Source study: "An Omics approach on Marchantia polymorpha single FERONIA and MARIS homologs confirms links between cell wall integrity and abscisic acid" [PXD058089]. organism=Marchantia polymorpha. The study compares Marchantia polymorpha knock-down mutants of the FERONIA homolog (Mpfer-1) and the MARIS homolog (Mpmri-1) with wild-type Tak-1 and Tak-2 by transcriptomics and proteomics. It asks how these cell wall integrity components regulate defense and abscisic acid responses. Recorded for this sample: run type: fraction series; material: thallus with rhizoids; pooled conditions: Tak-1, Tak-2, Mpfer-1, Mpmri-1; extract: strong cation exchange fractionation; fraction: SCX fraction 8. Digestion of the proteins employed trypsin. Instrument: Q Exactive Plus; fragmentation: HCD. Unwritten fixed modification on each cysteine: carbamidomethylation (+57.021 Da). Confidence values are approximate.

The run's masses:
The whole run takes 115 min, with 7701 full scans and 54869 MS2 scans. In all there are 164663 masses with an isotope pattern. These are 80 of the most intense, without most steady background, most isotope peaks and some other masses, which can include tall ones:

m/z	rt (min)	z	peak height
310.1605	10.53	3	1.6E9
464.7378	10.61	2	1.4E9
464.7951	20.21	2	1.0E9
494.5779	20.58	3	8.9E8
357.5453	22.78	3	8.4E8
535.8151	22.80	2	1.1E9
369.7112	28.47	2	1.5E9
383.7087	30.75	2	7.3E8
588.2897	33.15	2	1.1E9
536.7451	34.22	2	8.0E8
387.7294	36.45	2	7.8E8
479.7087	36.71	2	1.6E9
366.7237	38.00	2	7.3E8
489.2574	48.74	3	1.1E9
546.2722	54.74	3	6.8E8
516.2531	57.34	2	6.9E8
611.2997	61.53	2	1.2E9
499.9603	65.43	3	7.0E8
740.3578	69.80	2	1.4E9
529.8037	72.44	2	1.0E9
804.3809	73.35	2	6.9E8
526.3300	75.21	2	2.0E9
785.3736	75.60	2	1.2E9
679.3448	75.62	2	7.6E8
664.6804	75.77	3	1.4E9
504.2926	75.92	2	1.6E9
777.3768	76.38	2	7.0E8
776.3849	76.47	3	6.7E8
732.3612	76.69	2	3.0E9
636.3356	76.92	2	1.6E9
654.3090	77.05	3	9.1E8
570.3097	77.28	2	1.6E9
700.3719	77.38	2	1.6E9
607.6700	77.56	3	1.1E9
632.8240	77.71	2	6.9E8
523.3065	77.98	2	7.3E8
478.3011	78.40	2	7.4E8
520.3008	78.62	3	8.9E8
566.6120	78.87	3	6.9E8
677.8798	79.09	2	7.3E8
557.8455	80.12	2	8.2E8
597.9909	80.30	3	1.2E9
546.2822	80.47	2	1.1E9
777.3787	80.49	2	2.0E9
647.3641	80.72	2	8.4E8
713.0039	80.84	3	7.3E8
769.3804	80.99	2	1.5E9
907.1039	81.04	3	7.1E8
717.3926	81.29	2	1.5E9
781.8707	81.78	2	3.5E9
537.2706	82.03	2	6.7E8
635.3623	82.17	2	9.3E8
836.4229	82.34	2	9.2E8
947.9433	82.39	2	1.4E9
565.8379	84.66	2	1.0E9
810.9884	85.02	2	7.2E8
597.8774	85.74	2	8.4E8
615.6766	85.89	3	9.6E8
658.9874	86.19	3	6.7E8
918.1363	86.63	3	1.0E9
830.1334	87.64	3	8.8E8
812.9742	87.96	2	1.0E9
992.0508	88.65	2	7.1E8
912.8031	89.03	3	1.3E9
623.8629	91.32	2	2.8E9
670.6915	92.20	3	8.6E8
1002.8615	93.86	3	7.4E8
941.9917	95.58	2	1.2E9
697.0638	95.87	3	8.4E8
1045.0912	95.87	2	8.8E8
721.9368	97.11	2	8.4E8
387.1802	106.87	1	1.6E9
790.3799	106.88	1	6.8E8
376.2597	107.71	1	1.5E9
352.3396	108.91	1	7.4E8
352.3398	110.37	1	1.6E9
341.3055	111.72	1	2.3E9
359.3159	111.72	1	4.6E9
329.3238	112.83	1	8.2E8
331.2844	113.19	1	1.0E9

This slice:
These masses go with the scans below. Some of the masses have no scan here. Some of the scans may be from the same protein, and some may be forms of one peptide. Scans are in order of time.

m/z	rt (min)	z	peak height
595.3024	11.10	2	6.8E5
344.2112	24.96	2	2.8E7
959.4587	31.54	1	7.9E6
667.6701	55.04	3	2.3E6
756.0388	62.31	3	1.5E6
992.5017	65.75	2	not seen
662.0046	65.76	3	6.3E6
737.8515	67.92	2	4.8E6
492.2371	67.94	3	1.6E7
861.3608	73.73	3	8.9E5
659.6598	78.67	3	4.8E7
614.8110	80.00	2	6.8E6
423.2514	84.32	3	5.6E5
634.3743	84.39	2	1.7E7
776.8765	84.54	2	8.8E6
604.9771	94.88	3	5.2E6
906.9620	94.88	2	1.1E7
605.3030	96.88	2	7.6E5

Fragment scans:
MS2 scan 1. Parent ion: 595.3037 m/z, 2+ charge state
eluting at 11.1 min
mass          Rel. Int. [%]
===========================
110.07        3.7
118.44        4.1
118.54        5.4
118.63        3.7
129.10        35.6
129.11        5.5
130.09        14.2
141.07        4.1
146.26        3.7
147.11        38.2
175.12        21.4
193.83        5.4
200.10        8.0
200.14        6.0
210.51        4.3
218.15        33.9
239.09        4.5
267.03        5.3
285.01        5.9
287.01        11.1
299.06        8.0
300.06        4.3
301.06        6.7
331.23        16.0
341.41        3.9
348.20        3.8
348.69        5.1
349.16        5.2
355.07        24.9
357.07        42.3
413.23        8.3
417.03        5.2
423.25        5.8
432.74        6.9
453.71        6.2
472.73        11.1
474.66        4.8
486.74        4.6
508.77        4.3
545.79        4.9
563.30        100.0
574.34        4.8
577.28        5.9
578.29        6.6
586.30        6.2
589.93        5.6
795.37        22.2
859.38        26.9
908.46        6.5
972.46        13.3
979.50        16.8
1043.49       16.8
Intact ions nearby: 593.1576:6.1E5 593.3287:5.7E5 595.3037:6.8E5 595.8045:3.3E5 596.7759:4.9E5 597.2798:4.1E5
Matched peaks:
y1-H2O: 129.10
y1-NH3: 130.09
y1: 147.11
b2: 200.10
y2-H2O: 200.14
y2: 218.15
y3: 331.23
b4: 413.23
b9 2+: 486.74
precursor-CH4SO 2+: 563.30
precursor-H2O 2+: 586.30
b8: 859.38
b9-CH4SO: 908.46
b9: 972.46
b10-CH4SO: 979.50
b10: 1043.49
Match: AQGRPM(ox)SDIAK
P(correct): 0.99
From: Malic enzyme (AXG93_473s1040, A0A176W3M0)

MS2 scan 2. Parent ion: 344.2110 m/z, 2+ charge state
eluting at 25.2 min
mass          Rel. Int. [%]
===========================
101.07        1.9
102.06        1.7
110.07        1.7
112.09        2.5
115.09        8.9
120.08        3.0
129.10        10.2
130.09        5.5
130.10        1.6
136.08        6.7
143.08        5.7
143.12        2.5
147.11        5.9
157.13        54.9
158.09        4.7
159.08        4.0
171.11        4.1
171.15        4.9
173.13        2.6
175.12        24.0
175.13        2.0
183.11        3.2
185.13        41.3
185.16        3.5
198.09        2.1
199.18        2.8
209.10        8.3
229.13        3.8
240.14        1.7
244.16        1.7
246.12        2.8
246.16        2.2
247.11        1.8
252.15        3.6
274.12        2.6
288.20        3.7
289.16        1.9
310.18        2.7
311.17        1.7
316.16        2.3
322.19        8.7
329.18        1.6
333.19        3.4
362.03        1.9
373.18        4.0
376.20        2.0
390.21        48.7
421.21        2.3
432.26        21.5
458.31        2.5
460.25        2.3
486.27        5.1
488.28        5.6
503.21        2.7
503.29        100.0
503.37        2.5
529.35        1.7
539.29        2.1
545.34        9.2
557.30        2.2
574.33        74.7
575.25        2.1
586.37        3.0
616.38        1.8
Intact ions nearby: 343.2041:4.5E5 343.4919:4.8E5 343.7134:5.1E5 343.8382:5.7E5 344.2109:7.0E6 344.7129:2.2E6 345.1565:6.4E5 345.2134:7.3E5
Matched peaks:
imm. R-NH3: 112.09
int LG-CO: 143.12
a2: 157.13
y1-NH3: 158.09
int SA: 159.08
int LG: 171.11
y1: 175.12
b2: 185.13
y2-NH3: 229.13
y2: 246.16
y5 2+: 252.15
y3-NH3: 316.16
int ALGS: 329.18
y3: 333.19
y4-NH3: 373.18
y4: 390.21
y5-NH3: 486.27
y5: 503.29
y6-NH3: 557.30
y6: 574.33
Match: IALGSAR
P(correct): 0.65
Competing matches: IAIGSAR (0.30)
I/L variants: identical fragment masses.
From: non-specific serine/threonine protein kinase (AXG93_4170s1090, A0A176VL24)

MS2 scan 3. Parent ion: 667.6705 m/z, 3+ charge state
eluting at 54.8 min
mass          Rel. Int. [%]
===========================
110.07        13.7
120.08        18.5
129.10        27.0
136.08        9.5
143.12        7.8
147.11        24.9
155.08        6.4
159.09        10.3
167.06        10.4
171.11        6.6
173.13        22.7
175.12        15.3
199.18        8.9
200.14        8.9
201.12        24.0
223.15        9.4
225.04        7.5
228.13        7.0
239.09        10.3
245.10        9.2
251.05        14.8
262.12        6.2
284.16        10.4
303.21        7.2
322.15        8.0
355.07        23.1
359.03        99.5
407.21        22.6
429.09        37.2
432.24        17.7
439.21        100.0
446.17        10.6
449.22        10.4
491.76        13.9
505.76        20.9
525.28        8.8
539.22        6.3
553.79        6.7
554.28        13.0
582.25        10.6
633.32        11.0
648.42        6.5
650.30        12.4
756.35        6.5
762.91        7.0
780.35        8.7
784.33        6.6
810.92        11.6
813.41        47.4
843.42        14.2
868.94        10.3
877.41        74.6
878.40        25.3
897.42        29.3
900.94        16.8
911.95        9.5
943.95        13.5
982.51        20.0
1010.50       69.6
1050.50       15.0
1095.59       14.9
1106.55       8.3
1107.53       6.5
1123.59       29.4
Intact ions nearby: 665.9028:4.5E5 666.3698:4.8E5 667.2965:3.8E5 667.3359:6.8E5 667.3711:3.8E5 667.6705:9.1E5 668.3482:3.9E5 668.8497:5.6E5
Matched peaks:
y1-H2O: 129.10
y1: 147.11
a2: 173.13
b2: 201.12
int PM(ox): 245.10
y8-CH4SO 2+: 407.21
y4: 432.24
y8 2+: 439.21
int PM(ox)SN: 446.17
b8 2+: 449.22
b9 2+: 505.76
b10-NH3 2+: 553.79
b10-NH3 2+ isotope: 554.28
y6: 633.32
int PRPAIL: 648.42
y14 2+: 762.91
y8-CH4SO: 813.41
y8: 877.41
b8: 897.42
y17-CH4SO 2+: 911.95
y17 2+: 943.95
a9: 982.51
b9: 1010.50
a10: 1095.59
b10: 1123.59
Match: LSDCPRPAILPM(ox)SNPTSK as its M+1 isotope
P(correct): 0.98
From: Malic enzyme (AXG93_473s1040, A0A176W3M0)

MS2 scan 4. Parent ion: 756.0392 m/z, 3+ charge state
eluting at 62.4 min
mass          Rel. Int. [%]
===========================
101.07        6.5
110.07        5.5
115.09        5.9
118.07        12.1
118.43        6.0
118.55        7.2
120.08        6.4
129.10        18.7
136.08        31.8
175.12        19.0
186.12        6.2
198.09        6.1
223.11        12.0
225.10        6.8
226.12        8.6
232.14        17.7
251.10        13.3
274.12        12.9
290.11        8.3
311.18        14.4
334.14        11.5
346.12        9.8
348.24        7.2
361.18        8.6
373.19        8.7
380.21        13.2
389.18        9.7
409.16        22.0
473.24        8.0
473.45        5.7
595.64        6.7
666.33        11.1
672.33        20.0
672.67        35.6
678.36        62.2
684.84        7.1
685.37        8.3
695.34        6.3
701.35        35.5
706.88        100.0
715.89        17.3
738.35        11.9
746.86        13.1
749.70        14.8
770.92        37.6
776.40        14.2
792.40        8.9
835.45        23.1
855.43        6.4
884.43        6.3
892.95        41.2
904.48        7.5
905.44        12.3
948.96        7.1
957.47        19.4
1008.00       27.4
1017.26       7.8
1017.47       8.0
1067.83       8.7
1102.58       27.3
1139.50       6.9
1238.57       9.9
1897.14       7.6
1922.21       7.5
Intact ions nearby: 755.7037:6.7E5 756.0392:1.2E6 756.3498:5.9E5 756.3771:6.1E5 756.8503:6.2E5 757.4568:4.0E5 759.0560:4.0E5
Matched peaks:
imm. Y: 136.08
y1: 175.12
a2: 223.11
y2: 232.14
b2: 251.10
b3-H2O: 334.14
int TED: 346.12
y3: 361.18
y6 2+: 380.21
y8 2+: 473.24
y18 3+: 672.33
y18 3+ isotope: 672.67
y12 2+: 678.36
y19 3+: 701.35
precursor-H2O 3+: 749.70
y14 2+: 770.92
y15 2+: 835.45
y16 2+: 892.95
y17-NH3 2+: 948.96
y17 2+: 957.47
y18 2+: 1008.00
b18 2+: 1017.47
Match: YSTEDEGKPSIIADRLEEGR as its M+1 isotope
P(correct): 0.99
From: non-specific serine/threonine protein kinase (AXG93_4170s1090, A0A176VL24)

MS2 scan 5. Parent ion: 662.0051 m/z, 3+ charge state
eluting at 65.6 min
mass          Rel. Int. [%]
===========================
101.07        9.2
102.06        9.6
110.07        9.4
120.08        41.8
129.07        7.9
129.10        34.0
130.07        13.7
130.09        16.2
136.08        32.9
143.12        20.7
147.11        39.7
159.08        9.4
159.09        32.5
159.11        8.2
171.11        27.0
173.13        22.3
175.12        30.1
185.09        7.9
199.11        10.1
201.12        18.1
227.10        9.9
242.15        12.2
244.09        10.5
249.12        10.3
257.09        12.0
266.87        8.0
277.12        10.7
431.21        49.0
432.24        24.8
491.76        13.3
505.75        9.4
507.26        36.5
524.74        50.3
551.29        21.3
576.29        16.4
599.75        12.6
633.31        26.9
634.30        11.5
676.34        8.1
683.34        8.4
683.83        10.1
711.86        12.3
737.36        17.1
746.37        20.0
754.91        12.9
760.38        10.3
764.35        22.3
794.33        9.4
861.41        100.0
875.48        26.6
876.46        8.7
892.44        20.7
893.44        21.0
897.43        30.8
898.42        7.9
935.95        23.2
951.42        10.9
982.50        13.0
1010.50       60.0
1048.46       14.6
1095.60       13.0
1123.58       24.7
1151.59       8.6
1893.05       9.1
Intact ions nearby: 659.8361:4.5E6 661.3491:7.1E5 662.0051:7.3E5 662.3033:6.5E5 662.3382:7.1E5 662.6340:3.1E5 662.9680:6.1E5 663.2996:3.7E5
Matched peaks:
y1-H2O: 129.10
y1-NH3: 130.09
y1: 147.11
y3-H2O 2+: 159.09
int PT-CO: 171.11
a2: 173.13
int PT: 199.11
b2: 201.12
y8 2+: 431.21
y4: 432.24
b9 2+: 505.75
y6: 633.31
b12 2+: 676.34
y14 2+: 754.91
y7: 764.35
y8: 861.41
y16 2+: 892.44
b8: 897.43
y17 2+: 935.95
a9: 982.50
b9: 1010.50
a10: 1095.60
b10: 1123.58
Match: LSDCPRPAILPMSNPTSK
P(correct): 0.99
From: Malic enzyme (AXG93_473s1040, A0A176W3M0)

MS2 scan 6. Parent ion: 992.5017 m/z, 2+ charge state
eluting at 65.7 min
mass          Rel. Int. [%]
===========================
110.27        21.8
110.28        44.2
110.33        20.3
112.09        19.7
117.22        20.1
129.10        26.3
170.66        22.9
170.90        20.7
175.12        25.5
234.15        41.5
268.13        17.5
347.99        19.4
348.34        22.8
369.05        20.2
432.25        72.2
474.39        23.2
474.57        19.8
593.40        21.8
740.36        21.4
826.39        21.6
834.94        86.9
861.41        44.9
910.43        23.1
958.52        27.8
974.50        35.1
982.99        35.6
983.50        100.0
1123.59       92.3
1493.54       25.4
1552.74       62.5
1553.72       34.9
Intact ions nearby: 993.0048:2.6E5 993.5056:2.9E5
Same neutral mass as scan 5, in a different charge state and at about the same time. The peaks in common include scan 5's b10, y4 and y8.
Matched peaks:
imm. R-NH3: 112.09
y1-H2O: 129.10
y2: 234.15
y4: 432.25
b7: 826.39
y15 2+: 834.94
y8: 861.41
b17-H2O 2+: 910.43
y9: 974.50
precursor-H2O 2+: 983.50
b10: 1123.59
Match: LSDCPRPAILPMSNPTSK
P(correct): 0.90
From: Malic enzyme (AXG93_473s1040, A0A176W3M0)

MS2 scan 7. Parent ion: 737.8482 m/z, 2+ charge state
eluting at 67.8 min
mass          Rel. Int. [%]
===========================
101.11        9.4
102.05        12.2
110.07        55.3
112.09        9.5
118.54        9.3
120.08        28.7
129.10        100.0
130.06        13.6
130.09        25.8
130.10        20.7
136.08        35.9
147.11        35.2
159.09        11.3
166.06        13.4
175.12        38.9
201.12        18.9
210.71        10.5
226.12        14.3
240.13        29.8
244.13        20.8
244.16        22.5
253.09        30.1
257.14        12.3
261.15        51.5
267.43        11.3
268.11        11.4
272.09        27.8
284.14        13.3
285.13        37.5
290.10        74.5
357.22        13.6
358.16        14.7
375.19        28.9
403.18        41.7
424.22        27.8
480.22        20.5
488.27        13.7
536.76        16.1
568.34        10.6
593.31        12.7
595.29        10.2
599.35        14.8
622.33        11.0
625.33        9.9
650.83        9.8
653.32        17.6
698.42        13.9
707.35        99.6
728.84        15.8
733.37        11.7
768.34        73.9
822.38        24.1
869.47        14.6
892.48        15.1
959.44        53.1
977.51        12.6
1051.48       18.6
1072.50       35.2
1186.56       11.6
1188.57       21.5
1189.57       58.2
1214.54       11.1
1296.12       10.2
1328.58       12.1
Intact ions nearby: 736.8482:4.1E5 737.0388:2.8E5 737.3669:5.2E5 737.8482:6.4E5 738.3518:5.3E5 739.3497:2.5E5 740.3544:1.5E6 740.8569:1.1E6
Matched peaks:
imm. K: 101.11
imm. H: 110.07
y1-H2O: 129.10
y1-NH3: 130.09
imm. Y: 136.08
y1: 147.11
imm. W: 159.09
y2-NH3: 244.13
int HD: 253.09
y2: 261.15
b3-H2O: 272.09
int PW: 284.14
b3: 290.10
a4: 375.19
b4: 403.18
y3: 424.22
y7 2+: 480.22
y8 2+: 536.76
y9 2+: 593.31
y10 2+: 650.83
b6: 653.32
y5: 707.35
precursor-H2O 2+: 728.84
b7: 768.34
y6: 822.38
y7: 959.44
b9: 1051.48
y8: 1072.50
b10: 1214.54
b11: 1328.58
Match: SSDILHDPWYNK
P(correct): 0.90
From: Malic enzyme (AXG93_473s1040, A0A176W3M0)

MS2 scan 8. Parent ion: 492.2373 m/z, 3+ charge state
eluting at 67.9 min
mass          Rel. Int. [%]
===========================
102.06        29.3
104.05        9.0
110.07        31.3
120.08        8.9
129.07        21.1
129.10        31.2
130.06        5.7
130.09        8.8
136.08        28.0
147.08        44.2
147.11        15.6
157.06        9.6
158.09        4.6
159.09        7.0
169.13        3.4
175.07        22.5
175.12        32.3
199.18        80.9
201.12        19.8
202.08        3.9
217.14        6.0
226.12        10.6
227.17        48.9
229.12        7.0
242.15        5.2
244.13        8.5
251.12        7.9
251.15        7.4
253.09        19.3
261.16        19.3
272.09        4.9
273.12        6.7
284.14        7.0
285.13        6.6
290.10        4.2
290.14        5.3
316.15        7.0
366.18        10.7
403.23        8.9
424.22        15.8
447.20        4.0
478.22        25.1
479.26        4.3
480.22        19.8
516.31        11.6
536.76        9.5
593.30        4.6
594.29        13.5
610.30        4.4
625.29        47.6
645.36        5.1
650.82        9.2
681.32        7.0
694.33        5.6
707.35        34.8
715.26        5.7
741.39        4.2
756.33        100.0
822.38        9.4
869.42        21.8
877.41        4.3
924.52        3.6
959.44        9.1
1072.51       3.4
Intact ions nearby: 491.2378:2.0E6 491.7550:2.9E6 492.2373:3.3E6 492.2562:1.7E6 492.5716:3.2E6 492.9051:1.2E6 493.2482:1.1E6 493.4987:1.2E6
The same neutral mass as scan 7, at another charge and at about the same time. Recurring here: that scan's y5, y6, y7, y7 2+, y8, y8 2+, y9 2+ and y10 2+.
Matched peaks:
imm. H: 110.07
y1-H2O: 129.10
y1-NH3: 130.09
imm. Y: 136.08
a2: 147.08
y1: 147.11
b2-H2O: 157.06
imm. W: 159.09
b2: 175.07
y2-NH3: 244.13
y2: 261.16
b3-H2O: 272.09
b3: 290.10
int SDI: 316.15
int LHD: 366.18
y3: 424.22
int PWY: 447.20
int DILH: 479.26
y7 2+: 480.22
y8 2+: 536.76
y9 2+: 593.30
y4: 610.30
y10 2+: 650.82
y11 2+: 694.33
y5: 707.35
y6: 822.38
y7: 959.44
y8: 1072.51
Match: SSDILHDPWYNK
P(correct): 0.99
From: Malic enzyme (AXG93_473s1040, A0A176W3M0)
Apparently also in the isolation window: ILMFSTDR (2+), giving y1 175.12, b2 227.17, y2 290.14, y4 478.22, y5 625.29, y6 756.33, y7 869.42

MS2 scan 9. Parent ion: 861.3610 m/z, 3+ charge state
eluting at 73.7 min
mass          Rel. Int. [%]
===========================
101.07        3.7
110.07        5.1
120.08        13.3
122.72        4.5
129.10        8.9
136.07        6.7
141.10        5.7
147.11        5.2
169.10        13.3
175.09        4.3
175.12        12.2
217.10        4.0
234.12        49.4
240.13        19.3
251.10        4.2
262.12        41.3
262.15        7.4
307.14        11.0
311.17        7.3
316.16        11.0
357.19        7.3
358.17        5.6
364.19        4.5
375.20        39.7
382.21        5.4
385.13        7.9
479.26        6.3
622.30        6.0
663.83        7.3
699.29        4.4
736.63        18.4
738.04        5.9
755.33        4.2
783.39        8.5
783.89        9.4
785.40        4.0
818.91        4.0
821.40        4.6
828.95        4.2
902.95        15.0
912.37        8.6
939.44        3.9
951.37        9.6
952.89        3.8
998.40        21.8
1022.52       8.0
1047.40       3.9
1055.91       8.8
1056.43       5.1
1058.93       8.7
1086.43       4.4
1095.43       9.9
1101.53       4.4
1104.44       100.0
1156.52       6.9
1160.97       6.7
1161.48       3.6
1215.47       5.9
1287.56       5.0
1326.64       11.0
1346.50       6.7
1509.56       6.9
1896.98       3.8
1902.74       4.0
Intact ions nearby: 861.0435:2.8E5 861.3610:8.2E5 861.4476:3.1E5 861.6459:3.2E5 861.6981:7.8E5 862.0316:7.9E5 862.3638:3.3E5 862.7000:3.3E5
Matched peaks: none made
Match: no confident match

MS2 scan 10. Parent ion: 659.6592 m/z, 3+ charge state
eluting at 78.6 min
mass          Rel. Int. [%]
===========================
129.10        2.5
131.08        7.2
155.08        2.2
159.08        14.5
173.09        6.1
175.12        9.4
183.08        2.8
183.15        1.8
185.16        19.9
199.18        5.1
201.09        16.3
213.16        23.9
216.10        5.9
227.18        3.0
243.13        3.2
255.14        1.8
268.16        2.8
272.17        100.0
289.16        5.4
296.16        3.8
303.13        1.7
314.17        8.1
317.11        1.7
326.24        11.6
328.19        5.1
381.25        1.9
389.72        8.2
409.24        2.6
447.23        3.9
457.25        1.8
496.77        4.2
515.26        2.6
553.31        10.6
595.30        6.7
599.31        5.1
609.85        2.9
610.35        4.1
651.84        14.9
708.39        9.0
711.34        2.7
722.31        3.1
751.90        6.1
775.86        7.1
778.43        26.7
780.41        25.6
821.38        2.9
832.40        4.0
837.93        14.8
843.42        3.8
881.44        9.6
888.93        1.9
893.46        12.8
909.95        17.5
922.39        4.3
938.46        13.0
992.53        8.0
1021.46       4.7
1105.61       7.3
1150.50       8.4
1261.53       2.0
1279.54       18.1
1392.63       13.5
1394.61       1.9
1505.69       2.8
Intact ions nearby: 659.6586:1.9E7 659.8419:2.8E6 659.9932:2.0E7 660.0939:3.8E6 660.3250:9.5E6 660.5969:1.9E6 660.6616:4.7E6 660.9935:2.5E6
Matched peaks:
a2: 173.09
y1: 175.12
b2-H2O: 183.08
b2: 201.09
y2-NH3: 255.14
y2: 272.17
b3-H2O: 296.16
b3: 314.17
b4-H2O: 409.24
y12 2+: 711.34
y13 2+: 775.86
y14 2+: 832.40
Match: EAIIEEVAEGYRETDPR
P(correct): 0.90
From: Malic enzyme (AXG93_473s1040, A0A176W3M0)

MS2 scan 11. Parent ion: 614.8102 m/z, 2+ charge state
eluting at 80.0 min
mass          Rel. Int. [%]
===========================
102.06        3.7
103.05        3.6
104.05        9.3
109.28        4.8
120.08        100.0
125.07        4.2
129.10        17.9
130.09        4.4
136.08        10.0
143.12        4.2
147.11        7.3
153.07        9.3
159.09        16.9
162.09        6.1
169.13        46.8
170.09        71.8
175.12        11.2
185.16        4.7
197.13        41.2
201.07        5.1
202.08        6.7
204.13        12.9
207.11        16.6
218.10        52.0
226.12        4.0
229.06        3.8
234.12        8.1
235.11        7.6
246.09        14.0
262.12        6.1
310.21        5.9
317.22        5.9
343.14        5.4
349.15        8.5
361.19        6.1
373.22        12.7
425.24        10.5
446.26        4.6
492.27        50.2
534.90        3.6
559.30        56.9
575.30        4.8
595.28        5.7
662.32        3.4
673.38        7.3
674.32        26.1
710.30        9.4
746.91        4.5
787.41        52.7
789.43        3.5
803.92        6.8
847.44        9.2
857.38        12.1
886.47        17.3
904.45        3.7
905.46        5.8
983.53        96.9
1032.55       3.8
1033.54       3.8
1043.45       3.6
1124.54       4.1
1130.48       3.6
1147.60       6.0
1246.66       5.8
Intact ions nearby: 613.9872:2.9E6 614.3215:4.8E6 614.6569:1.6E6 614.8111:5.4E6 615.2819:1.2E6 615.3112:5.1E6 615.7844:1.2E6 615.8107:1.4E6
Matched peaks:
imm. M: 104.05
imm. W: 159.09
int PV-CO: 169.13
y1: 175.12
int PV: 197.13
a2: 218.10
b2-NH3: 229.06
b2: 246.09
int PVI: 310.21
b3: 343.14
y3: 373.22
int PVID: 425.24
y8 2+: 492.27
y4: 559.30
y5: 674.32
y6: 787.41
y7: 886.47
y8: 983.53
Match: NMPVIDWPTR
P(correct): 0.99
From: non-specific serine/threonine protein kinase (AXG93_4170s1090, A0A176VL24)
Apparently also in the isolation window: VSWFDGSFER (2+), giving y5 595.28, y6 710.30, y7 857.38, y8 1043.45, y9 1130.48

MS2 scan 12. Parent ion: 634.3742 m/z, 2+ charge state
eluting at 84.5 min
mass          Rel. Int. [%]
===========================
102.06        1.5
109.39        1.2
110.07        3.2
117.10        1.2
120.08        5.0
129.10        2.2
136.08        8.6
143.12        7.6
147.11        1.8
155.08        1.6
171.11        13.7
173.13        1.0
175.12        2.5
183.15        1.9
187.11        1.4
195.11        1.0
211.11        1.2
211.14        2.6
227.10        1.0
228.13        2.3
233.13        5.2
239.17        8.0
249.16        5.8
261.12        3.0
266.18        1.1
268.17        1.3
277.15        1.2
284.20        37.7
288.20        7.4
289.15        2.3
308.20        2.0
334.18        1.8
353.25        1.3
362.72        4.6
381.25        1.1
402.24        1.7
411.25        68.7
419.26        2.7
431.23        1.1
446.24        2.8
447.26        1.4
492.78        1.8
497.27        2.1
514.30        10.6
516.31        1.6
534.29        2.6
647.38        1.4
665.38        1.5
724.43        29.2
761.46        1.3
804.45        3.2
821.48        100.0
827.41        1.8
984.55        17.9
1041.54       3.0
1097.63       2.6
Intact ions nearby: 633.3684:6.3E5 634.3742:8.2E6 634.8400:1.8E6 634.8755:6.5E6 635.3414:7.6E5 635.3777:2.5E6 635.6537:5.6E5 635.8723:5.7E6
Matched peaks:
imm. E: 102.06
imm. Y: 136.08
a2: 143.12
b2: 171.11
y1: 175.12
int PI-CO: 183.15
int PP: 195.11
int PI: 211.14
int PE: 227.10
int YP-CO: 233.13
int IY-CO: 249.16
int YP: 261.12
b3-H2O: 266.18
int IY: 277.15
b3: 284.20
y2: 288.20
int PPI: 308.20
y6 2+: 362.72
y7-H2O 2+: 402.24
y7 2+: 411.25
a4: 419.26
b4: 447.26
y8 2+: 492.78
y4-NH3: 497.27
y4: 514.30
int PPIPE: 534.29
int PPIPEI: 647.38
y6: 724.43
y7-NH3: 804.45
y7: 821.48
y8: 984.55
y9: 1097.63
Match: GIIYPPIPEIR
P(correct): 0.99
From: Malic enzyme (AXG93_473s1040, A0A176W3M0)

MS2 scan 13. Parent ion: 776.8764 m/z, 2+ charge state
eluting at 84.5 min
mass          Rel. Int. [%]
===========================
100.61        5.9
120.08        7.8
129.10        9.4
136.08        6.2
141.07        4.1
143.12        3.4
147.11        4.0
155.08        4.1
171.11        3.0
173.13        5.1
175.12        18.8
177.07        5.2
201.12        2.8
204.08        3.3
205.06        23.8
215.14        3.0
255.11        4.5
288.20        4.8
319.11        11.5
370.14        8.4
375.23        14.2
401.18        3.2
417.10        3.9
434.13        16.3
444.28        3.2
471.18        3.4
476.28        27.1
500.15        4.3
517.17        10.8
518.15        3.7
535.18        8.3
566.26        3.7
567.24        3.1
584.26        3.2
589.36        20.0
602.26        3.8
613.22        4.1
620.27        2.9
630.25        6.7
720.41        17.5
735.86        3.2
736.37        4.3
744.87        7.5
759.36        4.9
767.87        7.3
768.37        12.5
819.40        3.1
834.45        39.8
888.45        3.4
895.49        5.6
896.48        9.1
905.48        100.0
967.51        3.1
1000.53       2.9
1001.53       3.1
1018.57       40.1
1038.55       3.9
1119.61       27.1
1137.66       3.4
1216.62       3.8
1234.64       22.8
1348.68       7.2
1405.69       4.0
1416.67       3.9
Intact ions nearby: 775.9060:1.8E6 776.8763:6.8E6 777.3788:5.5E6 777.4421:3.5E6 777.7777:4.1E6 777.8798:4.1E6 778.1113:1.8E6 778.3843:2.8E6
Matched peaks:
b2-CH4SO: 141.07
int SI-CO: 173.13
y1: 175.12
a2: 177.07
int SI: 201.12
b2: 205.06
int TI: 215.14
b3-CH4SO: 255.11
y2: 288.20
b3: 319.11
b4-CH4SO: 370.14
y3: 375.23
b4-NH3: 417.10
b4: 434.13
b5-CH4SO: 471.18
y4: 476.28
b5-H2O: 517.17
b5-NH3: 518.15
b5: 535.18
y5: 589.36
b6-H2O: 630.25
y6: 720.41
precursor-CH4SO 2+: 744.87
precursor-H2O 2+: 767.87
precursor-NH3 2+: 768.37
y7: 834.45
y8-NH3: 888.45
y8: 905.48
y9: 1018.57
y10: 1119.61
y11: 1234.64
y12: 1348.68
y13: 1405.69
Match: M(ox)GNDTIANMITSIR
P(correct): 0.99
From: Small ribosomal subunit protein uS8c (rps8, P06362)

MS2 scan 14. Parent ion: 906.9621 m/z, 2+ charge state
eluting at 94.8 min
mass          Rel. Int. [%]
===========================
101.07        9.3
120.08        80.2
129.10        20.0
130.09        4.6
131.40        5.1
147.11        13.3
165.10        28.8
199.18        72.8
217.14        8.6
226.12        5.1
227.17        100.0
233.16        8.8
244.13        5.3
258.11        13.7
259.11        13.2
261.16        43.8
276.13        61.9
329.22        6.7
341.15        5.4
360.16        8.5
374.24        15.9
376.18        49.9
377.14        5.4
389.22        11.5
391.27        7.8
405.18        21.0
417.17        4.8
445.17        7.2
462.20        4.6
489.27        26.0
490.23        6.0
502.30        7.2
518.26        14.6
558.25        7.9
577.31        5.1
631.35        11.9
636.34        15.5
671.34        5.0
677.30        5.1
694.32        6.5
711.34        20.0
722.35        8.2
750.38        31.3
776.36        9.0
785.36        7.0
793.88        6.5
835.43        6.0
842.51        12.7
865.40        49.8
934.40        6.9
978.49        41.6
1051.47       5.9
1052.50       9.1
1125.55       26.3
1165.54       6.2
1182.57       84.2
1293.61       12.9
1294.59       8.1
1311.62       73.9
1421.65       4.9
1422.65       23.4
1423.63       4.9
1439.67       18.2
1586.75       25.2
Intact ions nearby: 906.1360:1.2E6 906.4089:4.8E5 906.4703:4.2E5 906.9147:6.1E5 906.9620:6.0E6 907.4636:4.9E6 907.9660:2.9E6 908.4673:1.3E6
Matched peaks:
imm. Q: 101.07
imm. F: 120.08
y1-H2O: 129.10
y1-NH3: 130.09
y1: 147.11
a2: 199.18
b2: 227.17
y2-NH3: 244.13
int QE: 258.11
y2: 261.16
int FQ: 276.13
b3: 374.24
y3: 376.18
int DNF: 377.14
int LFQ: 389.22
int FQE: 405.18
int FQEG: 462.20
y4: 489.27
int FIDN: 490.23
b4: 502.30
int LFQE: 518.26
b5: 631.35
y5: 636.34
b6-NH3: 671.34
y12-H2O 2+: 711.34
y6: 750.38
y13-NH3 2+: 785.36
y13 2+: 793.88
b7: 835.43
y7: 865.40
y8: 978.49
y9: 1125.55
y10-NH3: 1165.54
y10: 1182.57
y11-H2O: 1293.61
y11-NH3: 1294.59
y11: 1311.62
y12-NH3: 1422.65
y12: 1439.67
y13: 1586.75
Match: ILFQEGFIDNFIDNK
P(correct): 0.99
From: Small ribosomal subunit protein uS8c (rps8, P06362)

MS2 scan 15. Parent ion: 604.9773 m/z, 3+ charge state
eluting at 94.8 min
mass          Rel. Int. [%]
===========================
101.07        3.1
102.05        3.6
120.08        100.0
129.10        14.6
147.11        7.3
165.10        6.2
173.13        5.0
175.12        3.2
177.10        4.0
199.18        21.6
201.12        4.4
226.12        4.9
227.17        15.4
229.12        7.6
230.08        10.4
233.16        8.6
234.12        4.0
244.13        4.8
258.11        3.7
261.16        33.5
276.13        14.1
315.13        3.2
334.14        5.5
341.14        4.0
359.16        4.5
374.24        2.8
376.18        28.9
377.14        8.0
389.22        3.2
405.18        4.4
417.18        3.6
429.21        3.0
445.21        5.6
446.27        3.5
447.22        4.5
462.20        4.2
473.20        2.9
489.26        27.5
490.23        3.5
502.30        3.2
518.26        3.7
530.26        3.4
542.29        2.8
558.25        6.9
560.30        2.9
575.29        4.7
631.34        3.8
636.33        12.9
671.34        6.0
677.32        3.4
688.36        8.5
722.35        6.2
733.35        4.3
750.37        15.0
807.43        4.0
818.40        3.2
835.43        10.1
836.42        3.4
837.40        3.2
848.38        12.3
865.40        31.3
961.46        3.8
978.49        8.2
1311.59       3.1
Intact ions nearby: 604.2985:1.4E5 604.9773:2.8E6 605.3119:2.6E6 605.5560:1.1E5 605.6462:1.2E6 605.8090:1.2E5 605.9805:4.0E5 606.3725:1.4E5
The same neutral mass as scan 14, at another charge and at about the same time. Shared peaks include scan 14's y1, y2, y3, y4, y5, y6, y7 and y8.
Matched peaks:
imm. Q: 101.07
imm. E: 102.05
imm. F: 120.08
y1-H2O: 129.10
y1: 147.11
a2: 199.18
int ID-CO: 201.12
b2: 227.17
int ID: 229.12
int DN: 230.08
y2-NH3: 244.13
int QE: 258.11
y2: 261.16
int FQ: 276.13
int QEG: 315.13
int EGF: 334.14
y3-NH3: 359.16
b3: 374.24
y3: 376.18
int DNF: 377.14
int LFQ: 389.22
int FQE: 405.18
int EGFI: 447.22
int FQEG: 462.20
y4: 489.26
int FIDN: 490.23
b4: 502.30
int LFQE: 518.26
b5: 631.34
y5: 636.33
b6-NH3: 671.34
b6: 688.36
y6-NH3: 733.35
y6: 750.37
a7: 807.43
b7-NH3: 818.40
b7: 835.43
y7-NH3: 848.38
y7: 865.40
y8-NH3: 961.46
y8: 978.49
Match: ILFQEGFIDNFIDNK
P(correct): 0.99
From: Small ribosomal subunit protein uS8c (rps8, P06362)

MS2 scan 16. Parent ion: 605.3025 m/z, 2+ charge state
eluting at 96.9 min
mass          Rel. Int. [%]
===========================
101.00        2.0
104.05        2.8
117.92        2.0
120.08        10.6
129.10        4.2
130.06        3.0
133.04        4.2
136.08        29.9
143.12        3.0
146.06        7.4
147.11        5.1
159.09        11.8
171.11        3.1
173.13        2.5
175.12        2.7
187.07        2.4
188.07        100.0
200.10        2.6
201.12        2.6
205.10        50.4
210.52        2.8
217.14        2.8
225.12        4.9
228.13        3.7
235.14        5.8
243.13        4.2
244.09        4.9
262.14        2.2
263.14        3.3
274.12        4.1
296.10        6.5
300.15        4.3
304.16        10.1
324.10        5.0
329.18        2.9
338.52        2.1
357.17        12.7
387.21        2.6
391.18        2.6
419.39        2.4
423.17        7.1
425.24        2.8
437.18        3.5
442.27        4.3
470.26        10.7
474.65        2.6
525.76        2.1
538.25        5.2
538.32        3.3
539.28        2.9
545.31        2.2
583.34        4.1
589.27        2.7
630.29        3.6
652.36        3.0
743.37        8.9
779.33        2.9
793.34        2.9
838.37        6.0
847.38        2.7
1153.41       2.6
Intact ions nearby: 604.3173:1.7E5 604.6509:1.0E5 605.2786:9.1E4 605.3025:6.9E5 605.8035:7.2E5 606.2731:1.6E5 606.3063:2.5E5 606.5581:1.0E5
Matched peaks:
imm. C(cam): 133.04
imm. Y: 136.08
a2: 143.12
imm. W: 159.09
b2: 171.11
y1: 205.10
b3: 228.13
int GGE: 244.09
int GEL: 300.15
y2: 304.16
a4: 329.18
b4: 357.17
int LLC: 387.21
int CYV: 423.17
int LCY: 437.18
a5: 442.27
b5: 470.26
b6: 583.34
b7: 743.37
Match: IGGELLCYVW
P(correct): 0.99
From: Small ribosomal subunit protein uS8c (rps8, P06362)

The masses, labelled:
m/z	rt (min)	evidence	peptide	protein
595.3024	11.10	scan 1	AQGRPM(ox)SDIAK	Malic enzyme (A0A176W3M0)
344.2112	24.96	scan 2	IALGSAR (I or L uncertain)	non-specific serine/threonine protein kinase (A0A176VL24)
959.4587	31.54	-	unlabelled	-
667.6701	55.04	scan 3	LSDCPRPAILPM(ox)SNPTSK as its M+1 isotope	Malic enzyme (A0A176W3M0)
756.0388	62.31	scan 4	YSTEDEGKPSIIADRLEEGR as its M+1 isotope	non-specific serine/threonine protein kinase (A0A176VL24)
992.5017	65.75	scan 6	LSDCPRPAILPMSNPTSK	Malic enzyme (A0A176W3M0)
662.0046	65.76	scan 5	LSDCPRPAILPMSNPTSK	Malic enzyme (A0A176W3M0)
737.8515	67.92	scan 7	SSDILHDPWYNK	Malic enzyme (A0A176W3M0)
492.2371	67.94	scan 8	SSDILHDPWYNK	Malic enzyme (A0A176W3M0)
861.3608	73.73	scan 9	unlabelled	-
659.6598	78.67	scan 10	EAIIEEVAEGYRETDPR	Malic enzyme (A0A176W3M0)
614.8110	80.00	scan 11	NMPVIDWPTR	non-specific serine/threonine protein kinase (A0A176VL24)
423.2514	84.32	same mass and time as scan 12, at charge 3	GIIYPPIPEIR	Malic enzyme (A0A176W3M0)
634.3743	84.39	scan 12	GIIYPPIPEIR	Malic enzyme (A0A176W3M0)
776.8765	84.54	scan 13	M(ox)GNDTIANMITSIR	rps8
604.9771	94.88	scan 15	ILFQEGFIDNFIDNK	rps8
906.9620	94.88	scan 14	ILFQEGFIDNFIDNK	rps8
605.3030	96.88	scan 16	IGGELLCYVW	rps8

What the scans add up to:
- Scans 1, 3, 5, 6, 7, 8, 10 and 12: 5 peptides of Malic enzyme (AXG93_473s1040, A0A176W3M0). These scans cover residues 47-58, 328-338, 451-468, 553-563 and 576-592 of its 623 residues.
- Scans 2, 4 and 11: 3 peptides of non-specific serine/threonine protein kinase (AXG93_4170s1090, A0A176VL24). These scans cover residues 289-298, 301-307 and 706-725 of its 725 residues.
- Scans 13, 14, 15 and 16: 3 peptides of Small ribosomal subunit protein uS8c (rps8, P06362). These scans cover residues 1-14, 38-52 and 123-132 of its 132 residues.